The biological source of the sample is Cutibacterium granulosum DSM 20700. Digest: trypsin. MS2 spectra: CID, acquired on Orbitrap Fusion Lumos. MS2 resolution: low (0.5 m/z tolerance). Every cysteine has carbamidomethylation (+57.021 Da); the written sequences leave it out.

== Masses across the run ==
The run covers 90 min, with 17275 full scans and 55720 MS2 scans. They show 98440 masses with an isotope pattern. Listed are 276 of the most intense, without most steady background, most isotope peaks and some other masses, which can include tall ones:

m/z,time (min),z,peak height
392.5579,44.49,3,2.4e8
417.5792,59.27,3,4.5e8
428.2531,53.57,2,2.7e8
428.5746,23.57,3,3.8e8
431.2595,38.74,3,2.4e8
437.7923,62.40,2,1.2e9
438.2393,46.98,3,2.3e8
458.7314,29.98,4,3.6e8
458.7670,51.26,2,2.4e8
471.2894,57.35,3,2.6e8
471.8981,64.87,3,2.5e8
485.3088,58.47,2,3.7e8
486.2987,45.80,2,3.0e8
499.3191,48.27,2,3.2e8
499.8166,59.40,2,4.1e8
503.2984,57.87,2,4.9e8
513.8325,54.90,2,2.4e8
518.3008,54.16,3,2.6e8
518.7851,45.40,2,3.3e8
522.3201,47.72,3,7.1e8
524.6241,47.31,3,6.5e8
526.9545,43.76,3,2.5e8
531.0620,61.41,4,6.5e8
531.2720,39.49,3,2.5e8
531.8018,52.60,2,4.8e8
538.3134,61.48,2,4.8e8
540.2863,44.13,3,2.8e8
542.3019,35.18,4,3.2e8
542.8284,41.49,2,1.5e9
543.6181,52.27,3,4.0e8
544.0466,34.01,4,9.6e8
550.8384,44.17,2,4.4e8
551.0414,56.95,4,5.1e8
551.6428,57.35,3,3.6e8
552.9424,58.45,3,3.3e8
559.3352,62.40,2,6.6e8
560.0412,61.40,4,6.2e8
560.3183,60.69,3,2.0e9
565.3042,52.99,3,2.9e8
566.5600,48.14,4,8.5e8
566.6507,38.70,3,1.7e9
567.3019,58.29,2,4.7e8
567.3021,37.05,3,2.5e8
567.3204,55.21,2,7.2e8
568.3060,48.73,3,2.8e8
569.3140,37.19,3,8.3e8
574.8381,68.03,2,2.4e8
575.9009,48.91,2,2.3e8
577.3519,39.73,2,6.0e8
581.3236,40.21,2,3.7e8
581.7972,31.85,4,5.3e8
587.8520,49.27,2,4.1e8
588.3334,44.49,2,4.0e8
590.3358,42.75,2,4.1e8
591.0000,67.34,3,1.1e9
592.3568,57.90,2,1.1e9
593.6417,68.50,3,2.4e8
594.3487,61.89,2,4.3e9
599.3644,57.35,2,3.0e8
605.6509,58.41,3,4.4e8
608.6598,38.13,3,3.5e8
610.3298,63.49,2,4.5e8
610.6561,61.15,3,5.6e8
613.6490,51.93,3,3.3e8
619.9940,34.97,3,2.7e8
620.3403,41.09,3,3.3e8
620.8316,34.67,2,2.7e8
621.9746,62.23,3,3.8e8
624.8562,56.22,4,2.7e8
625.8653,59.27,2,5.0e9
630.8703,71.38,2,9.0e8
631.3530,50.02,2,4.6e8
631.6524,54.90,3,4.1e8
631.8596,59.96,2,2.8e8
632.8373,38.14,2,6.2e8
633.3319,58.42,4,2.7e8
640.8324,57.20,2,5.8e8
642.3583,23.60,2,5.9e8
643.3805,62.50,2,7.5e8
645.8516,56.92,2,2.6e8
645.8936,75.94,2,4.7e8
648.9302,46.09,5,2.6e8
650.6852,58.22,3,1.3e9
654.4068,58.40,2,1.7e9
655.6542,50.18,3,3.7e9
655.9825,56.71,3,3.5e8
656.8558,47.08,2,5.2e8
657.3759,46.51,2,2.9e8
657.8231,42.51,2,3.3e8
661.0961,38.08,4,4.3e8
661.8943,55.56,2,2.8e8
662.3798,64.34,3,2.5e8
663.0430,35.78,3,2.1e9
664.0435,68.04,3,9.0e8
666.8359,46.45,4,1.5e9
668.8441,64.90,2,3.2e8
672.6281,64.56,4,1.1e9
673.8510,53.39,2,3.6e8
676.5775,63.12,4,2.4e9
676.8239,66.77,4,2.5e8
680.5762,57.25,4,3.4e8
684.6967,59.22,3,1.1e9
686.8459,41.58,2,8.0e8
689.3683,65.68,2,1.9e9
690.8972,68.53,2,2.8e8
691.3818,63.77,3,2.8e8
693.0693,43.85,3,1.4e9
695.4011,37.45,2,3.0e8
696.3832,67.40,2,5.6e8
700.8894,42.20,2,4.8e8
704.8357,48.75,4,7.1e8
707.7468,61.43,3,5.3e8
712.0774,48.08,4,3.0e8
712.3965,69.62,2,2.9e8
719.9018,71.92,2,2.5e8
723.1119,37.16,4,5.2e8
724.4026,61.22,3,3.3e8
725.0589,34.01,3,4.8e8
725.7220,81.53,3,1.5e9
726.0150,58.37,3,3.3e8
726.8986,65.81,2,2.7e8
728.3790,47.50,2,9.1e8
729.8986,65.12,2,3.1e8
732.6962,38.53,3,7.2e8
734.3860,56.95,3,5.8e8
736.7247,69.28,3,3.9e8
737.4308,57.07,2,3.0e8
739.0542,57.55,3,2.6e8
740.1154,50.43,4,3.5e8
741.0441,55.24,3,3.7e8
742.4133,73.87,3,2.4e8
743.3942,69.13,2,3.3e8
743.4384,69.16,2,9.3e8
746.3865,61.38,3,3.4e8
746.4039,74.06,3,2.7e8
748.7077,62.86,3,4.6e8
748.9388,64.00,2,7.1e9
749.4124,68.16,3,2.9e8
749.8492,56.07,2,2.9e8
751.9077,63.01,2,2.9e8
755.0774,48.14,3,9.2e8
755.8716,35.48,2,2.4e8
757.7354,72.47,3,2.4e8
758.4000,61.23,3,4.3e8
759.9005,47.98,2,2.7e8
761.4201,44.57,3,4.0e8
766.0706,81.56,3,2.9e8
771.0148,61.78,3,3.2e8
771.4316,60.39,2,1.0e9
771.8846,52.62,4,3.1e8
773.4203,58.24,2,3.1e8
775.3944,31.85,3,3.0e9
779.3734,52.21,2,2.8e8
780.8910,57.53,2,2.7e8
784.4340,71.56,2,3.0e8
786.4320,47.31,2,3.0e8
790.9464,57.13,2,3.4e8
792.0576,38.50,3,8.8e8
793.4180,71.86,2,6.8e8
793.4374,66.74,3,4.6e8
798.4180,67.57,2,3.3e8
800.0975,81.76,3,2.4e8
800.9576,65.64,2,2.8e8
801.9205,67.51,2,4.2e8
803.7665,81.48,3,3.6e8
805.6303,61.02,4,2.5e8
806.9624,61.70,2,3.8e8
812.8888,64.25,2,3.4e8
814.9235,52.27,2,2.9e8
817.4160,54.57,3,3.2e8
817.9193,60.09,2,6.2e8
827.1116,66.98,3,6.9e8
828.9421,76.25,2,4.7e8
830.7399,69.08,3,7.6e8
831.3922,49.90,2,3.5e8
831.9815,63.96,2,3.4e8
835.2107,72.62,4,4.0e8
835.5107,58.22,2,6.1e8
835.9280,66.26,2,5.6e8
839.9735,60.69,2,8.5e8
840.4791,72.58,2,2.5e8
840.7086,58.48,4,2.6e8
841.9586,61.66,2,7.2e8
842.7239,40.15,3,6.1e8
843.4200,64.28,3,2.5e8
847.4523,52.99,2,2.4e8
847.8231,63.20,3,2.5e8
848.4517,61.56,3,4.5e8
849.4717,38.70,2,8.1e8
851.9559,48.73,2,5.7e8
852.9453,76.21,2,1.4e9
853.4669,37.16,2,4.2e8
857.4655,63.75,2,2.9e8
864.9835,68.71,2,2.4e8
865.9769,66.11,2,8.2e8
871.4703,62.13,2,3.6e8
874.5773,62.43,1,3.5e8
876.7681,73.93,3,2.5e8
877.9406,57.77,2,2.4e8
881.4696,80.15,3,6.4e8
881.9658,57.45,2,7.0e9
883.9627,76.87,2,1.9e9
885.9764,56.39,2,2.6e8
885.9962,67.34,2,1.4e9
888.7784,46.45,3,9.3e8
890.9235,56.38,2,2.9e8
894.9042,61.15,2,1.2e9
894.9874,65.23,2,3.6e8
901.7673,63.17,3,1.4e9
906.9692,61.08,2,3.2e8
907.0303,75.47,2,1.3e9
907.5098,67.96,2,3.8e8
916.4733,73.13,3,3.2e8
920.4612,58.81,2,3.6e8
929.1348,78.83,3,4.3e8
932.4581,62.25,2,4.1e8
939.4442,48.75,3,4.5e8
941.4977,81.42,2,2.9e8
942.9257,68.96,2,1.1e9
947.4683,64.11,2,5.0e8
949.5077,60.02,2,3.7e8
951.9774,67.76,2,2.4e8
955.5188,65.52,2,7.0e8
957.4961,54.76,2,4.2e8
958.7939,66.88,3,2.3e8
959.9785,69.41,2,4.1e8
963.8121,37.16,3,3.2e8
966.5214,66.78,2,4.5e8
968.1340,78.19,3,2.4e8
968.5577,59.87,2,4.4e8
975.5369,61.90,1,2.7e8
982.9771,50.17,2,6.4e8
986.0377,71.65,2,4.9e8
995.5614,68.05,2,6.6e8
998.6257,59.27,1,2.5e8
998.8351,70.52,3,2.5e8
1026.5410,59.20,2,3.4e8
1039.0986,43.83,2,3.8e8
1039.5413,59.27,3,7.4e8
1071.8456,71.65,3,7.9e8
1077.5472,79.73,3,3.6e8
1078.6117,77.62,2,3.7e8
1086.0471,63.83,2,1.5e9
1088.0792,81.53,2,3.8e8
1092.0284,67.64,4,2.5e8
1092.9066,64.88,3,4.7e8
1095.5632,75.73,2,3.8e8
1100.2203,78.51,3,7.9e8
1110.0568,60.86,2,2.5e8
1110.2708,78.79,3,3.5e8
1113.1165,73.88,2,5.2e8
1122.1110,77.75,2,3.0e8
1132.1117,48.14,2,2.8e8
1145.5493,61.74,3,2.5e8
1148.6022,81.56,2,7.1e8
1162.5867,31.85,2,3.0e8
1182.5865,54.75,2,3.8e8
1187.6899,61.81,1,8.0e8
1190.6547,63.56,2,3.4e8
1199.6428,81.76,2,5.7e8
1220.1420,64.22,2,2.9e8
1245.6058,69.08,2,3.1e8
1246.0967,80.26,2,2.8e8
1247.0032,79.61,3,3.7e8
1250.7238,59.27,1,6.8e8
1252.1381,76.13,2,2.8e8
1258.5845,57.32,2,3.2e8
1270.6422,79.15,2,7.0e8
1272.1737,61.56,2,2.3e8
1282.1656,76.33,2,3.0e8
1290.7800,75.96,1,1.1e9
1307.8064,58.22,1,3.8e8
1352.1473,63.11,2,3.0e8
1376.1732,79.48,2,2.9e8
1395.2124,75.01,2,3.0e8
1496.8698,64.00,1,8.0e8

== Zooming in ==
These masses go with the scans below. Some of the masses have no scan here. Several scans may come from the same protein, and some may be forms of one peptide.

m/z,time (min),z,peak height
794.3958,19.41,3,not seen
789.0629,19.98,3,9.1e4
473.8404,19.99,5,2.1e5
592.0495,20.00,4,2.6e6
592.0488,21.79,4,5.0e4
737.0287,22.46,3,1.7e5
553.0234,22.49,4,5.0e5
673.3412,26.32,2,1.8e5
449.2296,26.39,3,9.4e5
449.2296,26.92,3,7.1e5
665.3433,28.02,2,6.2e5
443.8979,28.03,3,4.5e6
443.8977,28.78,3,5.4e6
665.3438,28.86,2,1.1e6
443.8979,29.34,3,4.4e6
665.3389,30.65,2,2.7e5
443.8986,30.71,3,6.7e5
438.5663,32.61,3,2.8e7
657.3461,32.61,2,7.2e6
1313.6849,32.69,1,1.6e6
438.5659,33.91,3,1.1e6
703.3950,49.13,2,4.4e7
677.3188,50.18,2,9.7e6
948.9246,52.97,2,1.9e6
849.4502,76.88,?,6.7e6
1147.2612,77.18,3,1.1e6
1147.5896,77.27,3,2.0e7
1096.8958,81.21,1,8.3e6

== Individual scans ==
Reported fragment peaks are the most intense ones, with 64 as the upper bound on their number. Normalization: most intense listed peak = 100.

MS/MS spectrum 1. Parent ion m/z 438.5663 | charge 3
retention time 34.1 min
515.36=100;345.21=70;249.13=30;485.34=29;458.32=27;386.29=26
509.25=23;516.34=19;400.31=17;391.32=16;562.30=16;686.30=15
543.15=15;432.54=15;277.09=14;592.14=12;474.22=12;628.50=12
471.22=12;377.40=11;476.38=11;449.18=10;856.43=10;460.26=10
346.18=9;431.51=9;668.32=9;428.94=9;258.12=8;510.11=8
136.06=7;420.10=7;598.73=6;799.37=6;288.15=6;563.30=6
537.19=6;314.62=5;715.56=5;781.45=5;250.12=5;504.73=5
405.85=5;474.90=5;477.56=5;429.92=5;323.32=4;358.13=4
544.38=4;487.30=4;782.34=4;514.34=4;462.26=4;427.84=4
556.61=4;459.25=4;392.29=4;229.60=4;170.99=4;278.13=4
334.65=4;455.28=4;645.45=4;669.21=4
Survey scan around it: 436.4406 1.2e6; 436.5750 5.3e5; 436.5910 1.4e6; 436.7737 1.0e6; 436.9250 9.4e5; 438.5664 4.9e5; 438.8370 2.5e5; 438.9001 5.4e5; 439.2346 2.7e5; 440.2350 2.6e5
Interpretation: MMHQASIGLGIR
Confidence in the match: very high
Protein: N5-carboxyaminoimidazole ribonucleotide synthase (purK, A0A9X5LV30)
Marked peaks: 288.15 is y2 +IR, 345.21 is y3 +G, 458.32 is y4 +L, 515.36 is y5 +G, 628.50 is y6 +I, 715.56 is y7 +S, 592.14 is y11 2+, 686.30 is b6, 799.37 is b7 +I, 856.43 is b8 +G, 428.94 is b8 2+, 485.34 is b9 2+ +L, 668.32 is b6-H2O, 391.32 is b7-H2O 2+, 476.38 is b9-H2O 2+, 400.31 is b7 2+ or b3, 432.54 is precursor-H2O 3+, 459.25 is y4 isotope, 516.34 is y5 isotope, 669.21 is b6-H2O isotope

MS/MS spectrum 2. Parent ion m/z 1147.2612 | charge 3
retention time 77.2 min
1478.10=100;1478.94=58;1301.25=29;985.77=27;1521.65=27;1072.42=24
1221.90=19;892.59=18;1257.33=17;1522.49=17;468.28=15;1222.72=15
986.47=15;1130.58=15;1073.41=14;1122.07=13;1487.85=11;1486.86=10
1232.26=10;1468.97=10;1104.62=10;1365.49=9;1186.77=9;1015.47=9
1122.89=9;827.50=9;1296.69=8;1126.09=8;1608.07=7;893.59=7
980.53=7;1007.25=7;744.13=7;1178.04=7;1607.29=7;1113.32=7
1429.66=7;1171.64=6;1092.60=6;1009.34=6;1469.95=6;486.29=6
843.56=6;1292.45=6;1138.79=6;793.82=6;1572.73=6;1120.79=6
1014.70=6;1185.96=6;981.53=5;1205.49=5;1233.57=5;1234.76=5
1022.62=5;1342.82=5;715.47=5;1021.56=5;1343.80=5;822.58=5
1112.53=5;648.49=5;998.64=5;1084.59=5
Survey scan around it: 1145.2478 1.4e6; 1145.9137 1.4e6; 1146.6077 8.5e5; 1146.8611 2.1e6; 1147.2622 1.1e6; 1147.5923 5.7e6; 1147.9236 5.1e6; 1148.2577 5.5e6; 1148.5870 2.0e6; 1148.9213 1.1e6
Interpretation: LLATSPQESAAQVMNDVVVGSHLDEEAVLAFAK
Confidence in the match: high
Protein: N5-carboxyaminoimidazole ribonucleotide synthase (purK, A0A9X5LV30)
Marked peaks: 648.49 is y6, 1092.60 is y10, 1205.49 is y11 +L, 1342.82 is y12 +H, 1429.66 is y13 +S, 1486.86 is y14 +G, 892.59 is y17 2+ +VVV, 1007.25 is y19 2+ +ND, 1072.42 is y20 2+ +M, 1122.07 is y21 2+ +V, 1221.90 is y23 2+ +AQ, 1257.33 is y24 2+ +A, 1365.49 is y26 2+ +ES, 1478.10 is y28 2+ +PQ, 985.77 is y28 3+, 1521.65 is y29 2+ +S, 1607.29 is y31 2+ +AT, 486.29 is b5, 1232.26 is b24 2+, 468.28 is b5-H2O, 822.58 is b8-H2O, 980.53 is b10-H2O, 1296.69 is b13 or b25 2+, 1343.80 is y12 isotope, 1487.85 is y14 isotope

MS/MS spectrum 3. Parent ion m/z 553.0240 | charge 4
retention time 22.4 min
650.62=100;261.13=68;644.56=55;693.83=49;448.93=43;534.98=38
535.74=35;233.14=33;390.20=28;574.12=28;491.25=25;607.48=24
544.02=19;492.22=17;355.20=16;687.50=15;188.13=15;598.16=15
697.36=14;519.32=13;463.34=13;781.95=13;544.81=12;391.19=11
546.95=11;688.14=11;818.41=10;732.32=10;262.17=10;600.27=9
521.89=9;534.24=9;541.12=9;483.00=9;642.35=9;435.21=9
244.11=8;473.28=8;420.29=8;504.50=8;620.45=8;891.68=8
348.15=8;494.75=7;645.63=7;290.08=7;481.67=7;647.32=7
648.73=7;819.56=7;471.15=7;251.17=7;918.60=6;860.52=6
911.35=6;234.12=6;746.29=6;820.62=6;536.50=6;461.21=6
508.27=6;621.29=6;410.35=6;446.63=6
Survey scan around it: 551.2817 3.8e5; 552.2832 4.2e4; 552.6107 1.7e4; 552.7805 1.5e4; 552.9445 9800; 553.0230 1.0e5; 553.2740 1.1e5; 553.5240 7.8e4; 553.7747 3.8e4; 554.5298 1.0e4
Interpretation: MEETGVAVRPGADAQVHAQDK
Confidence in the match: very high
Protein: N5-carboxyaminoimidazole ribonucleotide synthase (purK, A0A9X5LV30)
Marked peaks: 262.17 is y2 +DK, 390.20 is y3 +Q, 461.21 is y4 +A, 697.36 is y6 +VH, 448.93 is y8 2+ +AQ, 781.95 is y15 2+, 521.89 is y15 3+, 650.62 is y19 3+, 693.83 is y20 3+ +E, 261.13 is b2 +ME, 491.25 is b4 +ET, 647.32 is b6 +GV, 600.27 is b12 2+, 473.28 is b4-H2O, 233.14 is a2, 244.11 is y2-H2O or b2-NH3, 607.48 is y18 3+ or b18 3+

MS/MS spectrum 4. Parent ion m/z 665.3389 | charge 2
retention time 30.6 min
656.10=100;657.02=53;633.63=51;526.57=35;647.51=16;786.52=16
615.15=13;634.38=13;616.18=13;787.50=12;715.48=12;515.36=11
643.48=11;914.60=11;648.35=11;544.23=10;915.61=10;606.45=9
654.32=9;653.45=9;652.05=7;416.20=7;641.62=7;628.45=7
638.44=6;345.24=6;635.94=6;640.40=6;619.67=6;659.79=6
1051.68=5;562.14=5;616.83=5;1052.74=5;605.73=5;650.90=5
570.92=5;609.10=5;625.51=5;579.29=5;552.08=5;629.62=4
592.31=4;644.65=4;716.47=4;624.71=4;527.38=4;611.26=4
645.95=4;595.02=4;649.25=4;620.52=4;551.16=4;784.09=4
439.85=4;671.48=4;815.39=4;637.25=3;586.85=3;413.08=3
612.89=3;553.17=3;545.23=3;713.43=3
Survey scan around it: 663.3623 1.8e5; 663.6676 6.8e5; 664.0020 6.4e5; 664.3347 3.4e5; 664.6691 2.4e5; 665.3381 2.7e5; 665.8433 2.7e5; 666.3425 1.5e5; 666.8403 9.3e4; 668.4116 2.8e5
Relative to scan 1, the neutral mass is about 15.99 Da heavier. The peaks in common include scan 1's y3, y5, y6 and y7. Shifted by that mass: scan 1's b7 to 815.39.
Interpretation: M(ox)MHQASIGLGIR
Confidence in the match: moderate
Also possible: MM(ox)HQASIGLGIR, very low
The site of the modification is ambiguous.
Protein: N5-carboxyaminoimidazole ribonucleotide synthase (purK, A0A9X5LV30)
Marked peaks, assuming the first: 345.24 is y3 +GIR, 515.36 is y5 +GL, 628.45 is y6 +I, 715.48 is y7 +S, 786.52 is y8 +A, 914.60 is y9 +Q, 1051.68 is y10 +H, 526.57 is y10 2+, 416.20 is b3 +M(ox)MH, 544.23 is b4 +Q, 615.15 is b5 +A, 815.39 is b7 +SI, 656.10 is precursor-H2O 2+, 545.23 is b4 isotope, 716.47 is y7 isotope

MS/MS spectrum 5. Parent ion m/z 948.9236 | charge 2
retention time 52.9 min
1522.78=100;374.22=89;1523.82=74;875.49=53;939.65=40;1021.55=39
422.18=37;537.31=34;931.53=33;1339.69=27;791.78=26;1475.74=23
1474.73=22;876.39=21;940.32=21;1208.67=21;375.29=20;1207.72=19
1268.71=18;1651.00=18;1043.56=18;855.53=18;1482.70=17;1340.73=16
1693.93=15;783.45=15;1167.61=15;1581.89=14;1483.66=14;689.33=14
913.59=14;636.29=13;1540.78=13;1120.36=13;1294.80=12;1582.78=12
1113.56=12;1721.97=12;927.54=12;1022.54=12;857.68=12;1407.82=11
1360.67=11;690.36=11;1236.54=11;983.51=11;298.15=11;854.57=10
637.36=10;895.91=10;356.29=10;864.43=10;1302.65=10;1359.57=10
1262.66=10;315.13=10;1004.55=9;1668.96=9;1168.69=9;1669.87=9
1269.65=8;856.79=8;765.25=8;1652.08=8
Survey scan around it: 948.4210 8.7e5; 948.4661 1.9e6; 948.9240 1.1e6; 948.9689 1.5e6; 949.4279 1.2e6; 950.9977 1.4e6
Interpretation: WQVCDSHEAFVDFAGK picked at isotope +1
Confidence in the match: very high
Protein: N5-carboxyaminoimidazole ribonucleotide synthase (purK, A0A9X5LV30)
Marked peaks: 422.18 is y4, 537.31 is y5 +D, 636.29 is y6 +V, 783.45 is y7 +F, 854.57 is y8 +A, 983.51 is y9 +E, 1120.36 is y10 +H, 1207.72 is y11 +S, 1482.70 is y13 +CD, 1581.89 is y14 +V, 855.53 is y15 2+ +Q, 315.13 is b2 +WQ, 689.33 is b5 +VCD, 913.59 is b7 +SH, 1113.56 is b9 +EA, 1359.57 is b11 +FV, 1474.73 is b12 +D, 875.49 is b15 2+ +FAG, 765.25 is y7-H2O, 298.15 is b2-NH3, 939.65 is precursor-H2O 2+, 1475.74 is b12 isotope, 1483.66 is y13 isotope, 1582.78 is y14 isotope

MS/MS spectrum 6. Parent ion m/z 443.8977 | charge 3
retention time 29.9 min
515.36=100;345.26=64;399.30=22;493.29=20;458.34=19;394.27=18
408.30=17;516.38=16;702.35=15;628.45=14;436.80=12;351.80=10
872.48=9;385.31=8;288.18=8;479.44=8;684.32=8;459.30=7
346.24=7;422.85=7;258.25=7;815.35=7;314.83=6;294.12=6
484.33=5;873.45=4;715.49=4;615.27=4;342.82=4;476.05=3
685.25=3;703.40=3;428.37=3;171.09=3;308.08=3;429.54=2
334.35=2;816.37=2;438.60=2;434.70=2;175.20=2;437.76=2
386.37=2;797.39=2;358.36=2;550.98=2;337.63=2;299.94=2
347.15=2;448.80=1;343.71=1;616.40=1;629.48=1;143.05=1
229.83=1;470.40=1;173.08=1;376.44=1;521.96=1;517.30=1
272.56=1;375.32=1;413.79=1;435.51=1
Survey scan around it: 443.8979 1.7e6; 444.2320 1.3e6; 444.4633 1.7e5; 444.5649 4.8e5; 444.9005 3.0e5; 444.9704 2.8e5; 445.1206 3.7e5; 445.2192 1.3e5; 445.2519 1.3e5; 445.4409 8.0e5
Compared with scan 1, the neutral mass is about 15.99 Da heavier. Recurring here: that scan's y2, y3, y4, y5, y6 and y7. Shifted by that mass, divided by the ion's charge: scan 1's b6 to 702.35, b7 to 815.35, b8 to 872.48, b8 2+ to 436.80, b9 2+ to 493.29.
Interpretation: MM(ox)HQASIGLGIR
Confidence in the match: low
Also possible: M(ox)MHQASIGLGIR, low
The site of the modification is ambiguous.
Protein: N5-carboxyaminoimidazole ribonucleotide synthase (purK, A0A9X5LV30)
Marked peaks, assuming the first: 288.18 is y2 +IR, 345.26 is y3 +G, 458.34 is y4 +L, 515.36 is y5 +G, 258.25 is y5 2+, 628.45 is y6 +I, 314.83 is y6 2+, 715.49 is y7 +S, 615.27 is b5, 702.35 is b6 +S, 351.80 is b6 2+, 815.35 is b7 +I, 408.30 is b7 2+, 872.48 is b8 +G, 436.80 is b8 2+, 493.29 is b9 2+ +L, 684.32 is b6-H2O, 399.30 is b7-H2O 2+, 484.33 is b9-H2O 2+, 459.30 is y4 isotope, 516.38 is y5 isotope, 616.40 is b5 isotope, 629.48 is y6 isotope, 703.40 is b6 isotope, 816.37 is b7 isotope, 873.45 is b8 isotope

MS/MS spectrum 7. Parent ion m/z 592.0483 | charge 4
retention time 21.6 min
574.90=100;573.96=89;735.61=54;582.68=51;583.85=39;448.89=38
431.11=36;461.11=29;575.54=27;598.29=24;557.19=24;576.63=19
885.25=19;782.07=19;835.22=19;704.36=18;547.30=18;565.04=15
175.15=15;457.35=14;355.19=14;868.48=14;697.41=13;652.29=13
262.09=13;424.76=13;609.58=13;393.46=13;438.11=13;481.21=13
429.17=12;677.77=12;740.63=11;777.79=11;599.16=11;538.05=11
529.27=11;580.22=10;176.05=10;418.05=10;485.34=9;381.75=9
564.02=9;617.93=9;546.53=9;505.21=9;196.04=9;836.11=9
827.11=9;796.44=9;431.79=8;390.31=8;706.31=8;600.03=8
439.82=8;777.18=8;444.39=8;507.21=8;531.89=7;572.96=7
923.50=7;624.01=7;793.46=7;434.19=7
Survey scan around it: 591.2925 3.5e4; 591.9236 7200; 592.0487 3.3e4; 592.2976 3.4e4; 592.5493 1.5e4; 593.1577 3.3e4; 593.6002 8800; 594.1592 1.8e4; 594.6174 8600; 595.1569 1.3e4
Compared with scan 3, the neutral mass is about 156.10 Da heavier. Recurring here: that scan's y2, y3, y4, y6, y8 2+ and y15 2+. Shifted by that mass, divided by the ion's charge: scan 3's y15 3+ to 573.96 (y17 3+ here).
Interpretation: RMEETGVAVRPGADAQVHAQDK
Confidence in the match: very high
Protein: N5-carboxyaminoimidazole ribonucleotide synthase (purK, A0A9X5LV30)
Marked peaks: 262.09 is y2 +DK, 390.31 is y3 +Q, 461.11 is y4 +A, 598.29 is y5 +H, 697.41 is y6 +V, 448.89 is y8 2+ +AQ, 782.07 is y15 2+, 573.96 is y17 3+ +GV, 704.36 is b6, 677.77 is b13 2+, 735.61 is b14 2+ +D, 835.22 is b16 2+ +AQ, 529.27 is b4-NH3, 599.16 is y5 isotope

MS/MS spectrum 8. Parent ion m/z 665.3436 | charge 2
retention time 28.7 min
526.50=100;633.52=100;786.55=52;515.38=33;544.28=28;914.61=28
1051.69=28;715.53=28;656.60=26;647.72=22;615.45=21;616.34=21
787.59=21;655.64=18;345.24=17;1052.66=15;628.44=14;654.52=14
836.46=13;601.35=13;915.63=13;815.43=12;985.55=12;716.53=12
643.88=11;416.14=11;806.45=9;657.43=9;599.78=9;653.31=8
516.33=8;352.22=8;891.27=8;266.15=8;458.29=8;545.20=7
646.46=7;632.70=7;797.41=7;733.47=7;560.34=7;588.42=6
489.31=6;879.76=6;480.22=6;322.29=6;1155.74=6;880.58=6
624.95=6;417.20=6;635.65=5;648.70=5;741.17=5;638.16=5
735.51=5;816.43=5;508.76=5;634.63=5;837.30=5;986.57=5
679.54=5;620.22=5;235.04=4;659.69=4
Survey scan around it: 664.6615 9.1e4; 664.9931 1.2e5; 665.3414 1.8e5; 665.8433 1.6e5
Relative to scan 1, this peptide measures about 16.00 Da heavier. The peaks in common include scan 1's y3, y4, y5, y6 and y7. Shifted by that mass: that scan's b7 to 815.43.
Interpretation: MM(ox)HQASIGLGIR
Confidence in the match: high
Protein: N5-carboxyaminoimidazole ribonucleotide synthase (purK, A0A9X5LV30)
Marked peaks: 345.24 is y3 +GIR, 458.29 is y4 +L, 515.38 is y5 +G, 628.44 is y6 +I, 715.53 is y7 +S, 786.55 is y8 +A, 914.61 is y9 +Q, 1051.69 is y10 +H, 526.50 is y10 2+, 416.14 is b3 +MM(ox)H, 544.28 is b4 +Q, 615.45 is b5 +A, 815.43 is b7 +SI, 985.55 is b9 +GL, 1155.74 is b11 +GI, 797.41 is b7-H2O, 656.60 is precursor-H2O 2+, 516.33 is y5 isotope, 545.20 is b4 isotope, 716.53 is y7 isotope, 787.59 is y8 isotope, 816.43 is b7 isotope, 915.63 is y9 isotope, 986.57 is b9 isotope, 1052.66 is y10 isotope

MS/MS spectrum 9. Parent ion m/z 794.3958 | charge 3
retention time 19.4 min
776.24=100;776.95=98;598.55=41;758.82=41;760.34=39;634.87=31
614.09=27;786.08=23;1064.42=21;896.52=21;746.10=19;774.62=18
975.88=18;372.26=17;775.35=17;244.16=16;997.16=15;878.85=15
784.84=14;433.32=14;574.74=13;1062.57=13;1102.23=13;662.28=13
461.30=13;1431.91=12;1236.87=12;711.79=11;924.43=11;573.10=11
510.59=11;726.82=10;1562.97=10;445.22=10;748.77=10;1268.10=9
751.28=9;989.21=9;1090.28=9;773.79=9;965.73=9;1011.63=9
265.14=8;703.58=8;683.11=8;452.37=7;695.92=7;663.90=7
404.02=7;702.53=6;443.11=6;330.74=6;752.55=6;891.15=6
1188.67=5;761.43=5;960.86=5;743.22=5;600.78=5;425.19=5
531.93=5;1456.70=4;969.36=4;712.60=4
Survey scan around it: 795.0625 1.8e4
Interpretation: RM(ox)EETGVAVRPGADAQVHAQDK
Confidence in the match: high
Protein: N5-carboxyaminoimidazole ribonucleotide synthase (purK, A0A9X5LV30)
Marked peaks: 461.30 is y4, 598.55 is y5 +H, 896.52 is y8 +AQV, 1011.63 is y9 +D, 1236.87 is y12 +PGA, 1562.97 is y15 +AVR, 433.32 is b3 +RM(ox)E, 960.86 is b18 2+, 244.16 is y2-H2O, 372.26 is y3-H2O, 702.53 is b6-H2O

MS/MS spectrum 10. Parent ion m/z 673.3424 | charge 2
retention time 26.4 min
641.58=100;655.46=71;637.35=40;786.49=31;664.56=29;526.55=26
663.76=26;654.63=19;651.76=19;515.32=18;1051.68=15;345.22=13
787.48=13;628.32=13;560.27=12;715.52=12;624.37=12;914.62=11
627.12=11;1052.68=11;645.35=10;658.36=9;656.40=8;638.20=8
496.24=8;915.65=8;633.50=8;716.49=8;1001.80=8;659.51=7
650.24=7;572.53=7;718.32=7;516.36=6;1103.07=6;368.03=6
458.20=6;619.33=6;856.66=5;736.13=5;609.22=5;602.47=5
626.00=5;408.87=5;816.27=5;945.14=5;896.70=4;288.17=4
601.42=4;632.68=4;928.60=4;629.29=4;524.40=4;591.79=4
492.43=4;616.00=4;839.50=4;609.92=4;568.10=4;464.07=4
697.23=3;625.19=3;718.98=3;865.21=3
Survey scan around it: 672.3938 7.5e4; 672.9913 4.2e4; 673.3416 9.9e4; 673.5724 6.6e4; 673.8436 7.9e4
Against scan 8, this peptide measures about 16.00 Da heavier. Shared peaks include scan 8's y3, y5, y6, y7, y8, y9, y10 and y10 2+. Moved by the same mass: that scan's b4 to 560.27.
Interpretation: M(ox)M(ox)HQASIGLGIR
Confidence in the match: very high
Protein: N5-carboxyaminoimidazole ribonucleotide synthase (purK, A0A9X5LV30)
Marked peaks: 288.17 is y2 +IR, 345.22 is y3 +G, 515.32 is y5 +GL, 628.32 is y6 +I, 715.52 is y7 +S, 786.49 is y8 +A, 914.62 is y9 +Q, 1051.68 is y10 +H, 526.55 is y10 2+, 560.27 is b4, 718.32 is b6 +AS, 664.56 is precursor-H2O 2+, 516.36 is y5 isotope, 629.29 is y6 isotope, 787.48 is y8 isotope, 915.65 is y9 isotope, 1052.68 is y10 isotope

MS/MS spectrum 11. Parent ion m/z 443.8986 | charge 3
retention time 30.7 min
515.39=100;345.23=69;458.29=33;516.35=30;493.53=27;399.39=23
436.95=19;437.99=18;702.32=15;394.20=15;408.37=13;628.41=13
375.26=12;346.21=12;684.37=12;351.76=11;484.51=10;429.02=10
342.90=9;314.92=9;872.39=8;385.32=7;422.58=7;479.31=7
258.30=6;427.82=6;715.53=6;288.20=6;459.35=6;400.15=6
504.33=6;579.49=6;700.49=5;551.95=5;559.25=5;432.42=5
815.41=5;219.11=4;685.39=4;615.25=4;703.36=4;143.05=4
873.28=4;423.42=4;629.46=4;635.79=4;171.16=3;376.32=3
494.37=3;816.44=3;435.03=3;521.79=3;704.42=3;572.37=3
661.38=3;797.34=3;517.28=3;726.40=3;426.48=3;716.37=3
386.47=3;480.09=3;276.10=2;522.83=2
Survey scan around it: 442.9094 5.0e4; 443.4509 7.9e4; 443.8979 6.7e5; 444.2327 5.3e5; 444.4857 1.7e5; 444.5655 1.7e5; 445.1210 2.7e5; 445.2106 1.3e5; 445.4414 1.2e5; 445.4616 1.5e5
Same neutral mass as scan 8, at another charge, but 2 min later. The peaks in common include scan 8's b5, b7, y3, y4, y5, y6 and y7.
Interpretation: MM(ox)HQASIGLGIR
Confidence in the match: low
Also possible: M(ox)MHQASIGLGIR, low
The site of the modification is ambiguous.
Protein: N5-carboxyaminoimidazole ribonucleotide synthase (purK, A0A9X5LV30)
Marked peaks, assuming the first: 288.20 is y2 +IR, 345.23 is y3 +G, 458.29 is y4 +L, 515.39 is y5 +G, 628.41 is y6 +I, 314.92 is y6 2+, 715.53 is y7 +S, 615.25 is b5, 702.32 is b6 +S, 351.76 is b6 2+, 815.41 is b7 +I, 408.37 is b7 2+, 872.39 is b8 +G, 436.95 is b8 2+, 493.53 is b9 2+ +L, 521.79 is b10 2+ +G, 797.34 is b7-H2O, 399.39 is b7-H2O 2+, 484.51 is b9-H2O 2+, 394.20 is y8 2+ or y11-H2O 3+, 459.35 is y4 isotope, 516.35 is y5 isotope, 629.46 is y6 isotope, 703.36 is b6 isotope, 716.37 is y7 isotope, 873.28 is b8 isotope

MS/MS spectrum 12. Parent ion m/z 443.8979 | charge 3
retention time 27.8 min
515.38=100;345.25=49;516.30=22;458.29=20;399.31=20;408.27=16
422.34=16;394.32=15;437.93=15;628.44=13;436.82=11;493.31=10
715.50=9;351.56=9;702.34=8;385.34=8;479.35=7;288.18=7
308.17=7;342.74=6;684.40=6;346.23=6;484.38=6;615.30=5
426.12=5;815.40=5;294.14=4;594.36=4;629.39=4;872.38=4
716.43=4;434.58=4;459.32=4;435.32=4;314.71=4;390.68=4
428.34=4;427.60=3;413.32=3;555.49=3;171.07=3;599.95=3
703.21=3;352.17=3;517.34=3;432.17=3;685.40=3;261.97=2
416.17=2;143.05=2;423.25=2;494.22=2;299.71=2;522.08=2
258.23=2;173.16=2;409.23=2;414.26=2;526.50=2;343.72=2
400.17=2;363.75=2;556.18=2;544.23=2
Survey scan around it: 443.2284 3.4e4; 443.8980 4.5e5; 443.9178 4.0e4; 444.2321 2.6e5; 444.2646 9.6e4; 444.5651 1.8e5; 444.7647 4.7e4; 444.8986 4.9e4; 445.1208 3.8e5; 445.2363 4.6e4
The same neutral mass as scan 8, at another charge. Shared peaks include that scan's b3, b4, b5, b7, y3, y5, y6 and y7.
Interpretation: MM(ox)HQASIGLGIR
Confidence in the match: high
Also possible: M(ox)MHQASIGLGIR, very low
The site of the modification is ambiguous.
Protein: N5-carboxyaminoimidazole ribonucleotide synthase (purK, A0A9X5LV30)
Marked peaks, assuming the first: 288.18 is y2 +IR, 345.25 is y3 +G, 515.38 is y5 +GL, 628.44 is y6 +I, 314.71 is y6 2+, 715.50 is y7 +S, 599.95 is y11 2+, 416.17 is b3 +MM(ox)H, 544.23 is b4 +Q, 615.30 is b5 +A, 308.17 is b5 2+, 702.34 is b6 +S, 815.40 is b7 +I, 408.27 is b7 2+, 872.38 is b8 +G, 436.82 is b8 2+, 493.31 is b9 2+ +L, 399.31 is b7-H2O 2+, 351.56 is y10 3+ or b6 2+, 437.93 is precursor-H2O 3+, 516.30 is y5 isotope, 629.39 is y6 isotope, 703.21 is b6 isotope, 716.43 is y7 isotope

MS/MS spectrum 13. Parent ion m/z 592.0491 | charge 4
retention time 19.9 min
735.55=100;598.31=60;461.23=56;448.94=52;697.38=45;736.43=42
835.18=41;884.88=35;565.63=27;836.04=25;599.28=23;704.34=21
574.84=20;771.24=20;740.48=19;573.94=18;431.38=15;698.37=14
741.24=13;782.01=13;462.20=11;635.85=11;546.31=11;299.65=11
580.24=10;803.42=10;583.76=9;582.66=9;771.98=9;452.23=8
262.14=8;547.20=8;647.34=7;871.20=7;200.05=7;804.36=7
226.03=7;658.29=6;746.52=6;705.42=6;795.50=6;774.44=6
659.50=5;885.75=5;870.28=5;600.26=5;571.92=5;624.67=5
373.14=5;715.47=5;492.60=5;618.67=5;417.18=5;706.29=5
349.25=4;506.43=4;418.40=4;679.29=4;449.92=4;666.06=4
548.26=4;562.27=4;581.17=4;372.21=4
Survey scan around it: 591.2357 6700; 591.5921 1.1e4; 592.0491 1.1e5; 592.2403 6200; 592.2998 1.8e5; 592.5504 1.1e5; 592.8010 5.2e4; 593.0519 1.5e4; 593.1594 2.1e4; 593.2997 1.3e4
Same precursor as scan 7, but 2 min earlier. Recurring here: that scan's b16 2+, y2, y4, y5, y6, y8 2+, y15 2+ and y17 3+.
Interpretation: RMEETGVAVRPGADAQVHAQDK
Confidence in the match: very high
Protein: N5-carboxyaminoimidazole ribonucleotide synthase (purK, A0A9X5LV30)
Marked peaks: 262.14 is y2 +DK, 461.23 is y4 +AQ, 598.31 is y5 +H, 299.65 is y5 2+, 697.38 is y6 +V, 349.25 is y6 2+, 448.94 is y8 2+ +AQ, 746.52 is y14 2+, 782.01 is y15 2+ +A, 573.94 is y17 3+ +GV, 417.18 is b3 +RME, 546.31 is b4 +E, 647.34 is b5 +T, 704.34 is b6 +G, 803.42 is b7 +V, 565.63 is b10 2+ +AVR, 735.55 is b14 2+, 771.24 is b15 2+ +A, 835.18 is b16 2+ +Q, 884.88 is b17 2+ +V, 635.85 is b18 3+ +H, 740.48 is b21 3+ +AQD, 372.21 is y3-H2O, 373.14 is y3-NH3, 580.24 is y5-H2O, 462.20 is y4 isotope, 581.17 is y5-H2O isotope, 599.28 is y5 isotope, 698.37 is y6 isotope, 705.42 is b6 isotope

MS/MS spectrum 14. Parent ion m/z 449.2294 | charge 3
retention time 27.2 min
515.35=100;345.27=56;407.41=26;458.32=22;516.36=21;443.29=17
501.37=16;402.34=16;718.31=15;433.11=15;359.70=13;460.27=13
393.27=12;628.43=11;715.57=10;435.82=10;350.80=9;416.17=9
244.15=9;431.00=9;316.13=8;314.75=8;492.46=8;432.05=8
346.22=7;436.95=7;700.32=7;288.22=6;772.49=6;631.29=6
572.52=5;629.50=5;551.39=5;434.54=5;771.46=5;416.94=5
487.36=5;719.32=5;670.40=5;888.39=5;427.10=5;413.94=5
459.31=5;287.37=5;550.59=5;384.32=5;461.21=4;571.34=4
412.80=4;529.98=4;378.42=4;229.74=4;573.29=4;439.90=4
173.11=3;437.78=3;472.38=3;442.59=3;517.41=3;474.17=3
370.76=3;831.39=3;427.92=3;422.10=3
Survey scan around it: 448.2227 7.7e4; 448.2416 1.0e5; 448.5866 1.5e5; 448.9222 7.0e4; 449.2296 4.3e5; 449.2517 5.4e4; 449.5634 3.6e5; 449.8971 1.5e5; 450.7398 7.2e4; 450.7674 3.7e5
Same neutral mass as scan 10, at another charge. Shared peaks include scan 10's b6, y2, y3, y5, y6 and y7.
Interpretation: M(ox)M(ox)HQASIGLGIR
Confidence in the match: very high
Protein: N5-carboxyaminoimidazole ribonucleotide synthase (purK, A0A9X5LV30)
Marked peaks: 288.22 is y2 +IR, 345.27 is y3 +G, 458.32 is y4 +L, 515.35 is y5 +G, 628.43 is y6 +I, 314.75 is y6 2+, 715.57 is y7 +S, 631.29 is b5, 316.13 is b5 2+, 718.31 is b6 +S, 359.70 is b6 2+, 831.39 is b7 +I, 416.17 is b7 2+, 888.39 is b8 +G, 501.37 is b9 2+ +L, 700.32 is b6-H2O, 350.80 is b6-H2O 2+, 407.41 is b7-H2O 2+, 435.82 is b8-H2O 2+, 443.29 is precursor-H2O 3+, 459.31 is y4 isotope, 516.36 is y5 isotope, 629.50 is y6 isotope, 719.32 is b6 isotope

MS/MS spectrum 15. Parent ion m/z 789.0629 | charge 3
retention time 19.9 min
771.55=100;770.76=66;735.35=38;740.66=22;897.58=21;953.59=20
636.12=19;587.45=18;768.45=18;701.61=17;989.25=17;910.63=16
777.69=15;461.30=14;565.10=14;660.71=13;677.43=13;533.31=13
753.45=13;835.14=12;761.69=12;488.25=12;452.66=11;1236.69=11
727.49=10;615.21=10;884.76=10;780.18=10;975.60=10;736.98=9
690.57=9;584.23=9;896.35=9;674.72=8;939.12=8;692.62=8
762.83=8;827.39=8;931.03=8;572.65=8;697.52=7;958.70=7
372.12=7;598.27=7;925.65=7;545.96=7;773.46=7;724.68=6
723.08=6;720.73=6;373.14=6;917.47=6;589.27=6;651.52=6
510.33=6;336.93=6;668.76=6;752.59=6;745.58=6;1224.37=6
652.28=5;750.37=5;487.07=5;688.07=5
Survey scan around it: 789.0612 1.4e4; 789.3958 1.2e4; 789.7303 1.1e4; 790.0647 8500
The same neutral mass as scan 13, at another charge and at about the same time. Recurring here: scan 13's b14 2+, b15 2+, b16 2+, b17 2+, b21 3+, y4 and y5.
Interpretation: RMEETGVAVRPGADAQVHAQDK
Confidence in the match: high
Protein: N5-carboxyaminoimidazole ribonucleotide synthase (purK, A0A9X5LV30)
Marked peaks: 461.30 is y4, 598.27 is y5 +H, 896.35 is y8 +AQV, 1236.69 is y12, 910.63 is y18 2+, 735.35 is b14 2+, 770.76 is b15 2+ +A, 835.14 is b16 2+ +Q, 884.76 is b17 2+ +V, 740.66 is b21 3+, 372.12 is y3-H2O

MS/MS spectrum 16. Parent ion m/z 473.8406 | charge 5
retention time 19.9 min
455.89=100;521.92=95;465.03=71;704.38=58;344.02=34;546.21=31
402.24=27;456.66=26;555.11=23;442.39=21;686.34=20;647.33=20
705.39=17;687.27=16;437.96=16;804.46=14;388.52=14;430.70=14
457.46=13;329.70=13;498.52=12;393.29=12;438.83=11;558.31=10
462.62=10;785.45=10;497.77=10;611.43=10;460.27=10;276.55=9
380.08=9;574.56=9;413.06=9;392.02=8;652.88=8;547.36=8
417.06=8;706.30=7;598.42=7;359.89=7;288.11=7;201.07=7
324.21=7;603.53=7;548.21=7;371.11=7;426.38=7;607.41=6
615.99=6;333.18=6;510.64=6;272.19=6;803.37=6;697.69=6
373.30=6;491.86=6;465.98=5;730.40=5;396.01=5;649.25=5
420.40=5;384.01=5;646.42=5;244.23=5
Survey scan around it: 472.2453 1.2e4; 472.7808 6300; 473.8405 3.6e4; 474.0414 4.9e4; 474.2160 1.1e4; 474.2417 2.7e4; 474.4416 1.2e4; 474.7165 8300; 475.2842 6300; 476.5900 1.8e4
Same neutral mass as scan 13, in a different charge state and at about the same time. Recurring here: scan 13's b4, b5, b6, b7 and y5.
Interpretation: RMEETGVAVRPGADAQVHAQDK
Confidence in the match: very high
Protein: N5-carboxyaminoimidazole ribonucleotide synthase (purK, A0A9X5LV30)
Marked peaks: 598.42 is y5, 465.03 is y13 3+, 521.92 is y15 3+ +AV, 288.11 is b2 +RM, 546.21 is b4 +EE, 647.33 is b5 +T, 704.38 is b6 +G, 803.37 is b7 +V, 402.24 is b7 2+, 437.96 is b8 2+ +A, 244.23 is y2-H2O, 686.34 is b6-H2O, 785.45 is b7-H2O, 413.06 is y12 3+ or y7 2+, 547.36 is b4 isotope, 705.39 is b6 isotope

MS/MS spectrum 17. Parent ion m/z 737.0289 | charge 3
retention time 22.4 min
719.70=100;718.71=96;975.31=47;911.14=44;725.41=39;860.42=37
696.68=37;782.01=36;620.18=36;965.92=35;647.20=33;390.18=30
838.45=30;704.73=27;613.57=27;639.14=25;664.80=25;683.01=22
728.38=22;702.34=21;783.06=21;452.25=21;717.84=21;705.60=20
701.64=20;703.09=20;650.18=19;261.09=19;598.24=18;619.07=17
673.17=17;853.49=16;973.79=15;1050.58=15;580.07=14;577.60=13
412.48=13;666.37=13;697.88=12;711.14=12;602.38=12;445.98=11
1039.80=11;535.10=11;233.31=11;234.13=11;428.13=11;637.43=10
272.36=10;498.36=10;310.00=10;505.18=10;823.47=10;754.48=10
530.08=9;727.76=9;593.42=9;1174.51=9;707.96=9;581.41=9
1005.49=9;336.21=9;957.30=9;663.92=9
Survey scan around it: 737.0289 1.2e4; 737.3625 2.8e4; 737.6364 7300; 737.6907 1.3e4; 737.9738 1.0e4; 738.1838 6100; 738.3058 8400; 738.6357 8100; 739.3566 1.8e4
The same neutral mass as scan 3, at another charge and at about the same time. Recurring here: that scan's b2, b6 and y15 2+.
Interpretation: MEETGVAVRPGADAQVHAQDK
Confidence in the match: high
Protein: N5-carboxyaminoimidazole ribonucleotide synthase (purK, A0A9X5LV30)
Marked peaks: 598.24 is y5, 619.07 is y12 2+, 696.68 is y13 2+ +R, 782.01 is y15 2+ +AV, 860.42 is y17 2+ +GV, 975.31 is y19 2+ +ET, 1039.80 is y20 2+ +E, 261.09 is b2 +ME, 647.20 is b6, 530.08 is b5-H2O, 390.18 is y3 or b3

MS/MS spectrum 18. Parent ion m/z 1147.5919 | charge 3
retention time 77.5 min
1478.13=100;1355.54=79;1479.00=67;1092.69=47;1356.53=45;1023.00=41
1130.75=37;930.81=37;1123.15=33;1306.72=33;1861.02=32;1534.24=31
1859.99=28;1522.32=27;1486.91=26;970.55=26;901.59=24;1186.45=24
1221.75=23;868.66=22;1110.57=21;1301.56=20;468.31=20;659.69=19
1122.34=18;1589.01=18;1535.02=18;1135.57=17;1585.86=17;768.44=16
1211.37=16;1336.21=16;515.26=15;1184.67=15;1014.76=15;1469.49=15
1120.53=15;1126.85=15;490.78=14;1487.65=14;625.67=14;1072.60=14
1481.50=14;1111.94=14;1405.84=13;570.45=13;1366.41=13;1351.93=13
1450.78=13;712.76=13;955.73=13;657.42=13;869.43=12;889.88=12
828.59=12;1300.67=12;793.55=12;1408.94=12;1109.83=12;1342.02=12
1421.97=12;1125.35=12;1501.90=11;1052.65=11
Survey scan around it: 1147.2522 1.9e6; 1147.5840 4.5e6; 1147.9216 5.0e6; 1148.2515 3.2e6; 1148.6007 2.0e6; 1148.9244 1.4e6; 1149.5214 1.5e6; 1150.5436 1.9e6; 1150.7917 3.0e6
Interpretation: LLATSPQESAAQVMNDVVVGSHLDEEAVLAFAK picked at isotope +1
Confidence in the match: high
Protein: N5-carboxyaminoimidazole ribonucleotide synthase (purK, A0A9X5LV30)
Marked peaks: 1092.69 is y10, 1486.91 is y14, 1585.86 is y15 +V, 793.55 is y15 2+, 1072.60 is y20 2+, 1122.34 is y21 2+ +V, 1186.45 is y22 2+ +Q, 1221.75 is y23 2+ +A, 1300.67 is y25 2+ +SA, 1478.13 is y28 2+ +PQE, 1014.76 is y29 3+ +S, 468.31 is b5-H2O, 970.55 is a10, 1109.83 is y32 3+ or b22-NH3 2+

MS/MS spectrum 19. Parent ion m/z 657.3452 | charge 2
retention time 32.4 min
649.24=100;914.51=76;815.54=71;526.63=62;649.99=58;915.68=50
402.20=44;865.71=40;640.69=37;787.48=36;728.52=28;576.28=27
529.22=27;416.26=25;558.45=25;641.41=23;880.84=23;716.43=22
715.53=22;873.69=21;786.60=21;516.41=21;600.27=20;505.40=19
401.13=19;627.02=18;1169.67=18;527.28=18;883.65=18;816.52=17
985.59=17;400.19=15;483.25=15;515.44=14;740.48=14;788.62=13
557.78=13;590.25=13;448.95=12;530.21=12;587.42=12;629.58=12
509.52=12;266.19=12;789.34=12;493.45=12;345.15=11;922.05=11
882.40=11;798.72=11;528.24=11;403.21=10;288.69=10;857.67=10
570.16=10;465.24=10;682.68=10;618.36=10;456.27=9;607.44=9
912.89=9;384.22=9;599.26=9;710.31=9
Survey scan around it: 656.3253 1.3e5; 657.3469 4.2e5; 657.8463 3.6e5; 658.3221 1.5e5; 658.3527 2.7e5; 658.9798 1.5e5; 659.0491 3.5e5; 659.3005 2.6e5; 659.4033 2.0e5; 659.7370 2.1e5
Same neutral mass as scan 1, at another charge, but 2 min earlier. Shared peaks include scan 1's y3, y5 and y7.
Interpretation: MMHQASIGLGIR
Confidence in the match: very high
Protein: N5-carboxyaminoimidazole ribonucleotide synthase (purK, A0A9X5LV30)
Marked peaks: 345.15 is y3 +GIR, 515.44 is y5 +GL, 715.53 is y7 +SI, 786.60 is y8 +A, 914.51 is y9 +Q, 526.63 is y10 2+ +H, 400.19 is b3 +MMH, 599.26 is b5 +QA, 649.24 is precursor-NH3 2+, 915.68 is y9 isotope

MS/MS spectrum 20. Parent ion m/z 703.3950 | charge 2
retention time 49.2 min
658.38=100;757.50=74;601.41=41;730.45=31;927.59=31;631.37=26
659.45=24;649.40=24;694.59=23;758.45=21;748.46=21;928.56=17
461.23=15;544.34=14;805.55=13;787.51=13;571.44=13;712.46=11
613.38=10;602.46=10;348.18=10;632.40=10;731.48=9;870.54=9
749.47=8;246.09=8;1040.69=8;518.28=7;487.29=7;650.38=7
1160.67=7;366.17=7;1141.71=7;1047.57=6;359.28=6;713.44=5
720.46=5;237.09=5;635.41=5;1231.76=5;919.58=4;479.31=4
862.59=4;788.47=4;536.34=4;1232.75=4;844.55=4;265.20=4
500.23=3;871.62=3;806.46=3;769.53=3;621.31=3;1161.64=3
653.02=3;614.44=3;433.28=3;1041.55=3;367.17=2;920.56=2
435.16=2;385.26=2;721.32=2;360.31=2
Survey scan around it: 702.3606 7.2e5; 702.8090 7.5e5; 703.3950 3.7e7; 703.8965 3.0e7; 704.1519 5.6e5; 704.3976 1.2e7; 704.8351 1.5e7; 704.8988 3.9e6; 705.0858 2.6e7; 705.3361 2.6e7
Interpretation: TYTIGIVGGGQLAR
Confidence in the match: very high
Protein: N5-carboxyaminoimidazole ribonucleotide synthase (purK, A0A9X5LV30)
Marked peaks: 246.09 is y2 +AR, 359.28 is y3 +L, 487.29 is y4 +Q, 544.34 is y5 +G, 601.41 is y6 +G, 658.38 is y7 +G, 757.50 is y8 +V, 870.54 is y9 +I, 927.59 is y10 +G, 1040.69 is y11 +I, 1141.71 is y12 +T, 571.44 is y12 2+, 653.02 is y13 2+ +Y, 265.20 is b2 +TY, 366.17 is b3 +T, 479.31 is b4 +I, 536.34 is b5 +G, 649.40 is b6 +I, 748.46 is b7 +V, 805.55 is b8 +G, 862.59 is b9 +G, 919.58 is b10 +G, 1047.57 is b11 +Q, 1160.67 is b12 +L, 1231.76 is b13 +A, 348.18 is b3-H2O, 461.23 is b4-H2O, 518.28 is b5-H2O, 631.37 is b6-H2O, 730.45 is b7-H2O, 787.51 is b8-H2O, 844.55 is b9-H2O, 237.09 is a2, 621.31 is a6, 720.46 is a7, 694.59 is precursor-H2O 2+, 602.46 is y6 isotope, 632.40 is b6-H2O isotope, 650.38 is b6 isotope, 659.45 is y7 isotope, 731.48 is b7-H2O isotope, 749.47 is b7 isotope, 758.45 is y8 isotope, 788.47 is b8-H2O isotope, 806.46 is b8 isotope, 871.62 is y9 isotope, 920.56 is b10 isotope, 928.56 is y10 isotope, 1041.55 is y11 isotope, 1161.64 is b12 isotope, 1232.75 is b13 isotope

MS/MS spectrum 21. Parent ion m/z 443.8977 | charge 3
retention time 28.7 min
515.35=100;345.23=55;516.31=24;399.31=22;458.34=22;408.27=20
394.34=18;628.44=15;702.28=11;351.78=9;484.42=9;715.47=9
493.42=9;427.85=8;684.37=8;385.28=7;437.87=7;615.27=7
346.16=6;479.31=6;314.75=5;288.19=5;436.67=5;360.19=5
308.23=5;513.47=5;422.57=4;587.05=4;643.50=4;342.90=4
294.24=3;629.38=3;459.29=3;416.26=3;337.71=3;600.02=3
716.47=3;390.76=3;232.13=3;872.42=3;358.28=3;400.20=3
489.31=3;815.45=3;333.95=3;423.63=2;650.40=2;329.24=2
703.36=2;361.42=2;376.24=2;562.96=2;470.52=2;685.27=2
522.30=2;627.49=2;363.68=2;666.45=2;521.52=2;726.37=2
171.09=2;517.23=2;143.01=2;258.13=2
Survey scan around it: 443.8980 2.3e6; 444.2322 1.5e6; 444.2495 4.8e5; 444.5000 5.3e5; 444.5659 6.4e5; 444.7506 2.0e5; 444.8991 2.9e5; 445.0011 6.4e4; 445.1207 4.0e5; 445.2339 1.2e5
The same precursor as scan 12. Shared peaks include scan 12's b9 2+, y2, y3, y5, y6, y6 2+, y7 and y11 2+.
Interpretation: MM(ox)HQASIGLGIR
Confidence in the match: moderate
Also possible: M(ox)MHQASIGLGIR, very low
The site of the modification is ambiguous.
Protein: N5-carboxyaminoimidazole ribonucleotide synthase (purK, A0A9X5LV30)
Marked peaks, assuming the first: 288.19 is y2 +IR, 345.23 is y3 +G, 458.34 is y4 +L, 515.35 is y5 +G, 628.44 is y6 +I, 314.75 is y6 2+, 715.47 is y7 +S, 358.28 is y7 2+, 600.02 is y11 2+, 416.26 is b3 +MM(ox)H, 615.27 is b5 +QA, 702.28 is b6 +S, 351.78 is b6 2+, 815.45 is b7 +I, 408.27 is b7 2+, 872.42 is b8 +G, 436.67 is b8 2+, 493.42 is b9 2+ +L, 399.31 is b7-H2O 2+, 427.85 is b8-H2O 2+, 484.42 is b9-H2O 2+, 459.29 is y4 isotope, 516.31 is y5 isotope, 629.38 is y6 isotope, 703.36 is b6 isotope, 716.47 is y7 isotope

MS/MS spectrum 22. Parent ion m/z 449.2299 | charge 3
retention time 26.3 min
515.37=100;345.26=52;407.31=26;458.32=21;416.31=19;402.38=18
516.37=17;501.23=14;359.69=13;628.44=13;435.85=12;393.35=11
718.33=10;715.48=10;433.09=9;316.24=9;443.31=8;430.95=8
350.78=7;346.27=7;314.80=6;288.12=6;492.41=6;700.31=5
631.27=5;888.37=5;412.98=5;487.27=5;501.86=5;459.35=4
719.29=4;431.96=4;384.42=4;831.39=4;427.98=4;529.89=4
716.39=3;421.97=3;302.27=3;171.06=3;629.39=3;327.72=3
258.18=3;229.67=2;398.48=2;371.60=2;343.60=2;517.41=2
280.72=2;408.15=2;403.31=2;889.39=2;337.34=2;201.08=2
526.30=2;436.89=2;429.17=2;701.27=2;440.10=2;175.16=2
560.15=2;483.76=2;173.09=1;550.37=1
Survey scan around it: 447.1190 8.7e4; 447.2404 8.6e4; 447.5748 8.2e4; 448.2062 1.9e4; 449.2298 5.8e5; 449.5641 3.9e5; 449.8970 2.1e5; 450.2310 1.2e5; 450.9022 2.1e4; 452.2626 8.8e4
Same precursor as scan 14. Recurring here: scan 14's b8, b9 2+, y3, y4, y5, y6, y6 2+ and y7.
Interpretation: M(ox)M(ox)HQASIGLGIR
Confidence in the match: very high
Protein: N5-carboxyaminoimidazole ribonucleotide synthase (purK, A0A9X5LV30)
Marked peaks: 345.26 is y3 +GIR, 458.32 is y4 +L, 229.67 is y4 2+, 515.37 is y5 +G, 258.18 is y5 2+, 628.44 is y6 +I, 314.80 is y6 2+, 715.48 is y7 +S, 280.72 is b4 2+, 631.27 is b5 +A, 316.24 is b5 2+, 718.33 is b6 +S, 359.69 is b6 2+, 831.39 is b7 +I, 416.31 is b7 2+, 888.37 is b8 +G, 501.23 is b9 2+ +L, 529.89 is b10 2+ +G, 700.31 is b6-H2O, 407.31 is b7-H2O 2+, 435.85 is b8-H2O 2+, 443.31 is precursor-H2O 3+, 459.35 is y4 isotope, 516.37 is y5 isotope, 629.39 is y6 isotope, 716.39 is y7 isotope, 719.29 is b6 isotope, 889.39 is b8 isotope

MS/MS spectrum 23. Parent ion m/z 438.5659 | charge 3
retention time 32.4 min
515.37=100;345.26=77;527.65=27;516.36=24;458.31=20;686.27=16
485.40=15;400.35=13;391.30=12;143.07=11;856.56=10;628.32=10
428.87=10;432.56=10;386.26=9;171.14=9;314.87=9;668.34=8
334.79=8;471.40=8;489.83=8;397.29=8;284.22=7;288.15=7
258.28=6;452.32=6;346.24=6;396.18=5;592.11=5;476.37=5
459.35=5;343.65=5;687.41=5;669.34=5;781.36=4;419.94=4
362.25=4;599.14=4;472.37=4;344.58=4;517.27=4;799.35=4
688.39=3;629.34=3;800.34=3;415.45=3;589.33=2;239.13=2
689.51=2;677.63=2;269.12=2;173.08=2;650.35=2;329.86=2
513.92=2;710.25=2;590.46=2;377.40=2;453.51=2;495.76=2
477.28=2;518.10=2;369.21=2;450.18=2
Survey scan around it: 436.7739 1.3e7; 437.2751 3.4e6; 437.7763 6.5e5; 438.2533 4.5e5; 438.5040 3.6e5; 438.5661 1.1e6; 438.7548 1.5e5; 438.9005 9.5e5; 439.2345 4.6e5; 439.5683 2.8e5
Same precursor as scan 1, but 2 min earlier. Recurring here: that scan's b7, b8 2+, b9 2+, y2, y3, y4, y5 and y6.
Interpretation: MMHQASIGLGIR
Confidence in the match: very high
Protein: N5-carboxyaminoimidazole ribonucleotide synthase (purK, A0A9X5LV30)
Marked peaks: 288.15 is y2 +IR, 345.26 is y3 +G, 173.08 is y3 2+, 458.31 is y4 +L, 515.37 is y5 +G, 628.32 is y6 +I, 314.87 is y6 2+, 686.27 is b6, 343.65 is b6 2+, 799.35 is b7 +I, 400.35 is b7 2+, 428.87 is b8 2+ +G, 485.40 is b9 2+ +L, 513.92 is b10 2+ +G, 668.34 is b6-H2O, 334.79 is b6-H2O 2+, 781.36 is b7-H2O, 391.30 is b7-H2O 2+, 432.56 is precursor-H2O 3+, 459.35 is y4 isotope, 516.36 is y5 isotope, 629.34 is y6 isotope, 669.34 is b6-H2O isotope, 687.41 is b6 isotope

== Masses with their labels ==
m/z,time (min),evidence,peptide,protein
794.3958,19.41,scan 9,RM(ox)EETGVAVRPGADAQVHAQDK,purK
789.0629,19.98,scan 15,RMEETGVAVRPGADAQVHAQDK,purK
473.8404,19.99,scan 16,RMEETGVAVRPGADAQVHAQDK,purK
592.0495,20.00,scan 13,RMEETGVAVRPGADAQVHAQDK,purK
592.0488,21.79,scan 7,RMEETGVAVRPGADAQVHAQDK,purK
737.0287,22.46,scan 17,MEETGVAVRPGADAQVHAQDK,purK
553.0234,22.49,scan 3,MEETGVAVRPGADAQVHAQDK,purK
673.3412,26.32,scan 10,M(ox)M(ox)HQASIGLGIR,purK
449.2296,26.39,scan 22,M(ox)M(ox)HQASIGLGIR,purK
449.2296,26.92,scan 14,M(ox)M(ox)HQASIGLGIR,purK
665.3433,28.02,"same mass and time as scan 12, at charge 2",MM(ox)HQASIGLGIR (site uncertain),purK
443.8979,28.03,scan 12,MM(ox)HQASIGLGIR (site uncertain),purK
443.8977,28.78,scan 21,MM(ox)HQASIGLGIR (site uncertain),purK
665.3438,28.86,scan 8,MM(ox)HQASIGLGIR,purK
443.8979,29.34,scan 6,MM(ox)HQASIGLGIR (site uncertain),purK
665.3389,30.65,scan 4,M(ox)MHQASIGLGIR (site uncertain),purK
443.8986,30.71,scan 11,MM(ox)HQASIGLGIR (site uncertain),purK
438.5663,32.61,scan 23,MMHQASIGLGIR,purK
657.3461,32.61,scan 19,MMHQASIGLGIR,purK
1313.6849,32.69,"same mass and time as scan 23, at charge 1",MMHQASIGLGIR,purK
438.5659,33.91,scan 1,MMHQASIGLGIR,purK
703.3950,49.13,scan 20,TYTIGIVGGGQLAR,purK
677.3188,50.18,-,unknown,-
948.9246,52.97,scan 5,WQVCDSHEAFVDFAGK picked at isotope +1,purK
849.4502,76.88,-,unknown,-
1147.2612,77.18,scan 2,LLATSPQESAAQVMNDVVVGSHLDEEAVLAFAK,purK
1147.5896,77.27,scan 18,LLATSPQESAAQVMNDVVVGSHLDEEAVLAFAK picked at isotope +1,purK
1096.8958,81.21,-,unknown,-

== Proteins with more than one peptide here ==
- Scans 1, 2, 3, 4, 5, 6, 7, 8, 9, 10, 11, 12, 13, 14, 15, 16, 17, 18, 19, 20, 21, 22 and 23: 6 peptides of N5-carboxyaminoimidazole ribonucleotide synthase (purK, A0A9X5LV30). These scans cover residues 5-30, 33-65, 84-105 and 122-137 of its 389 residues.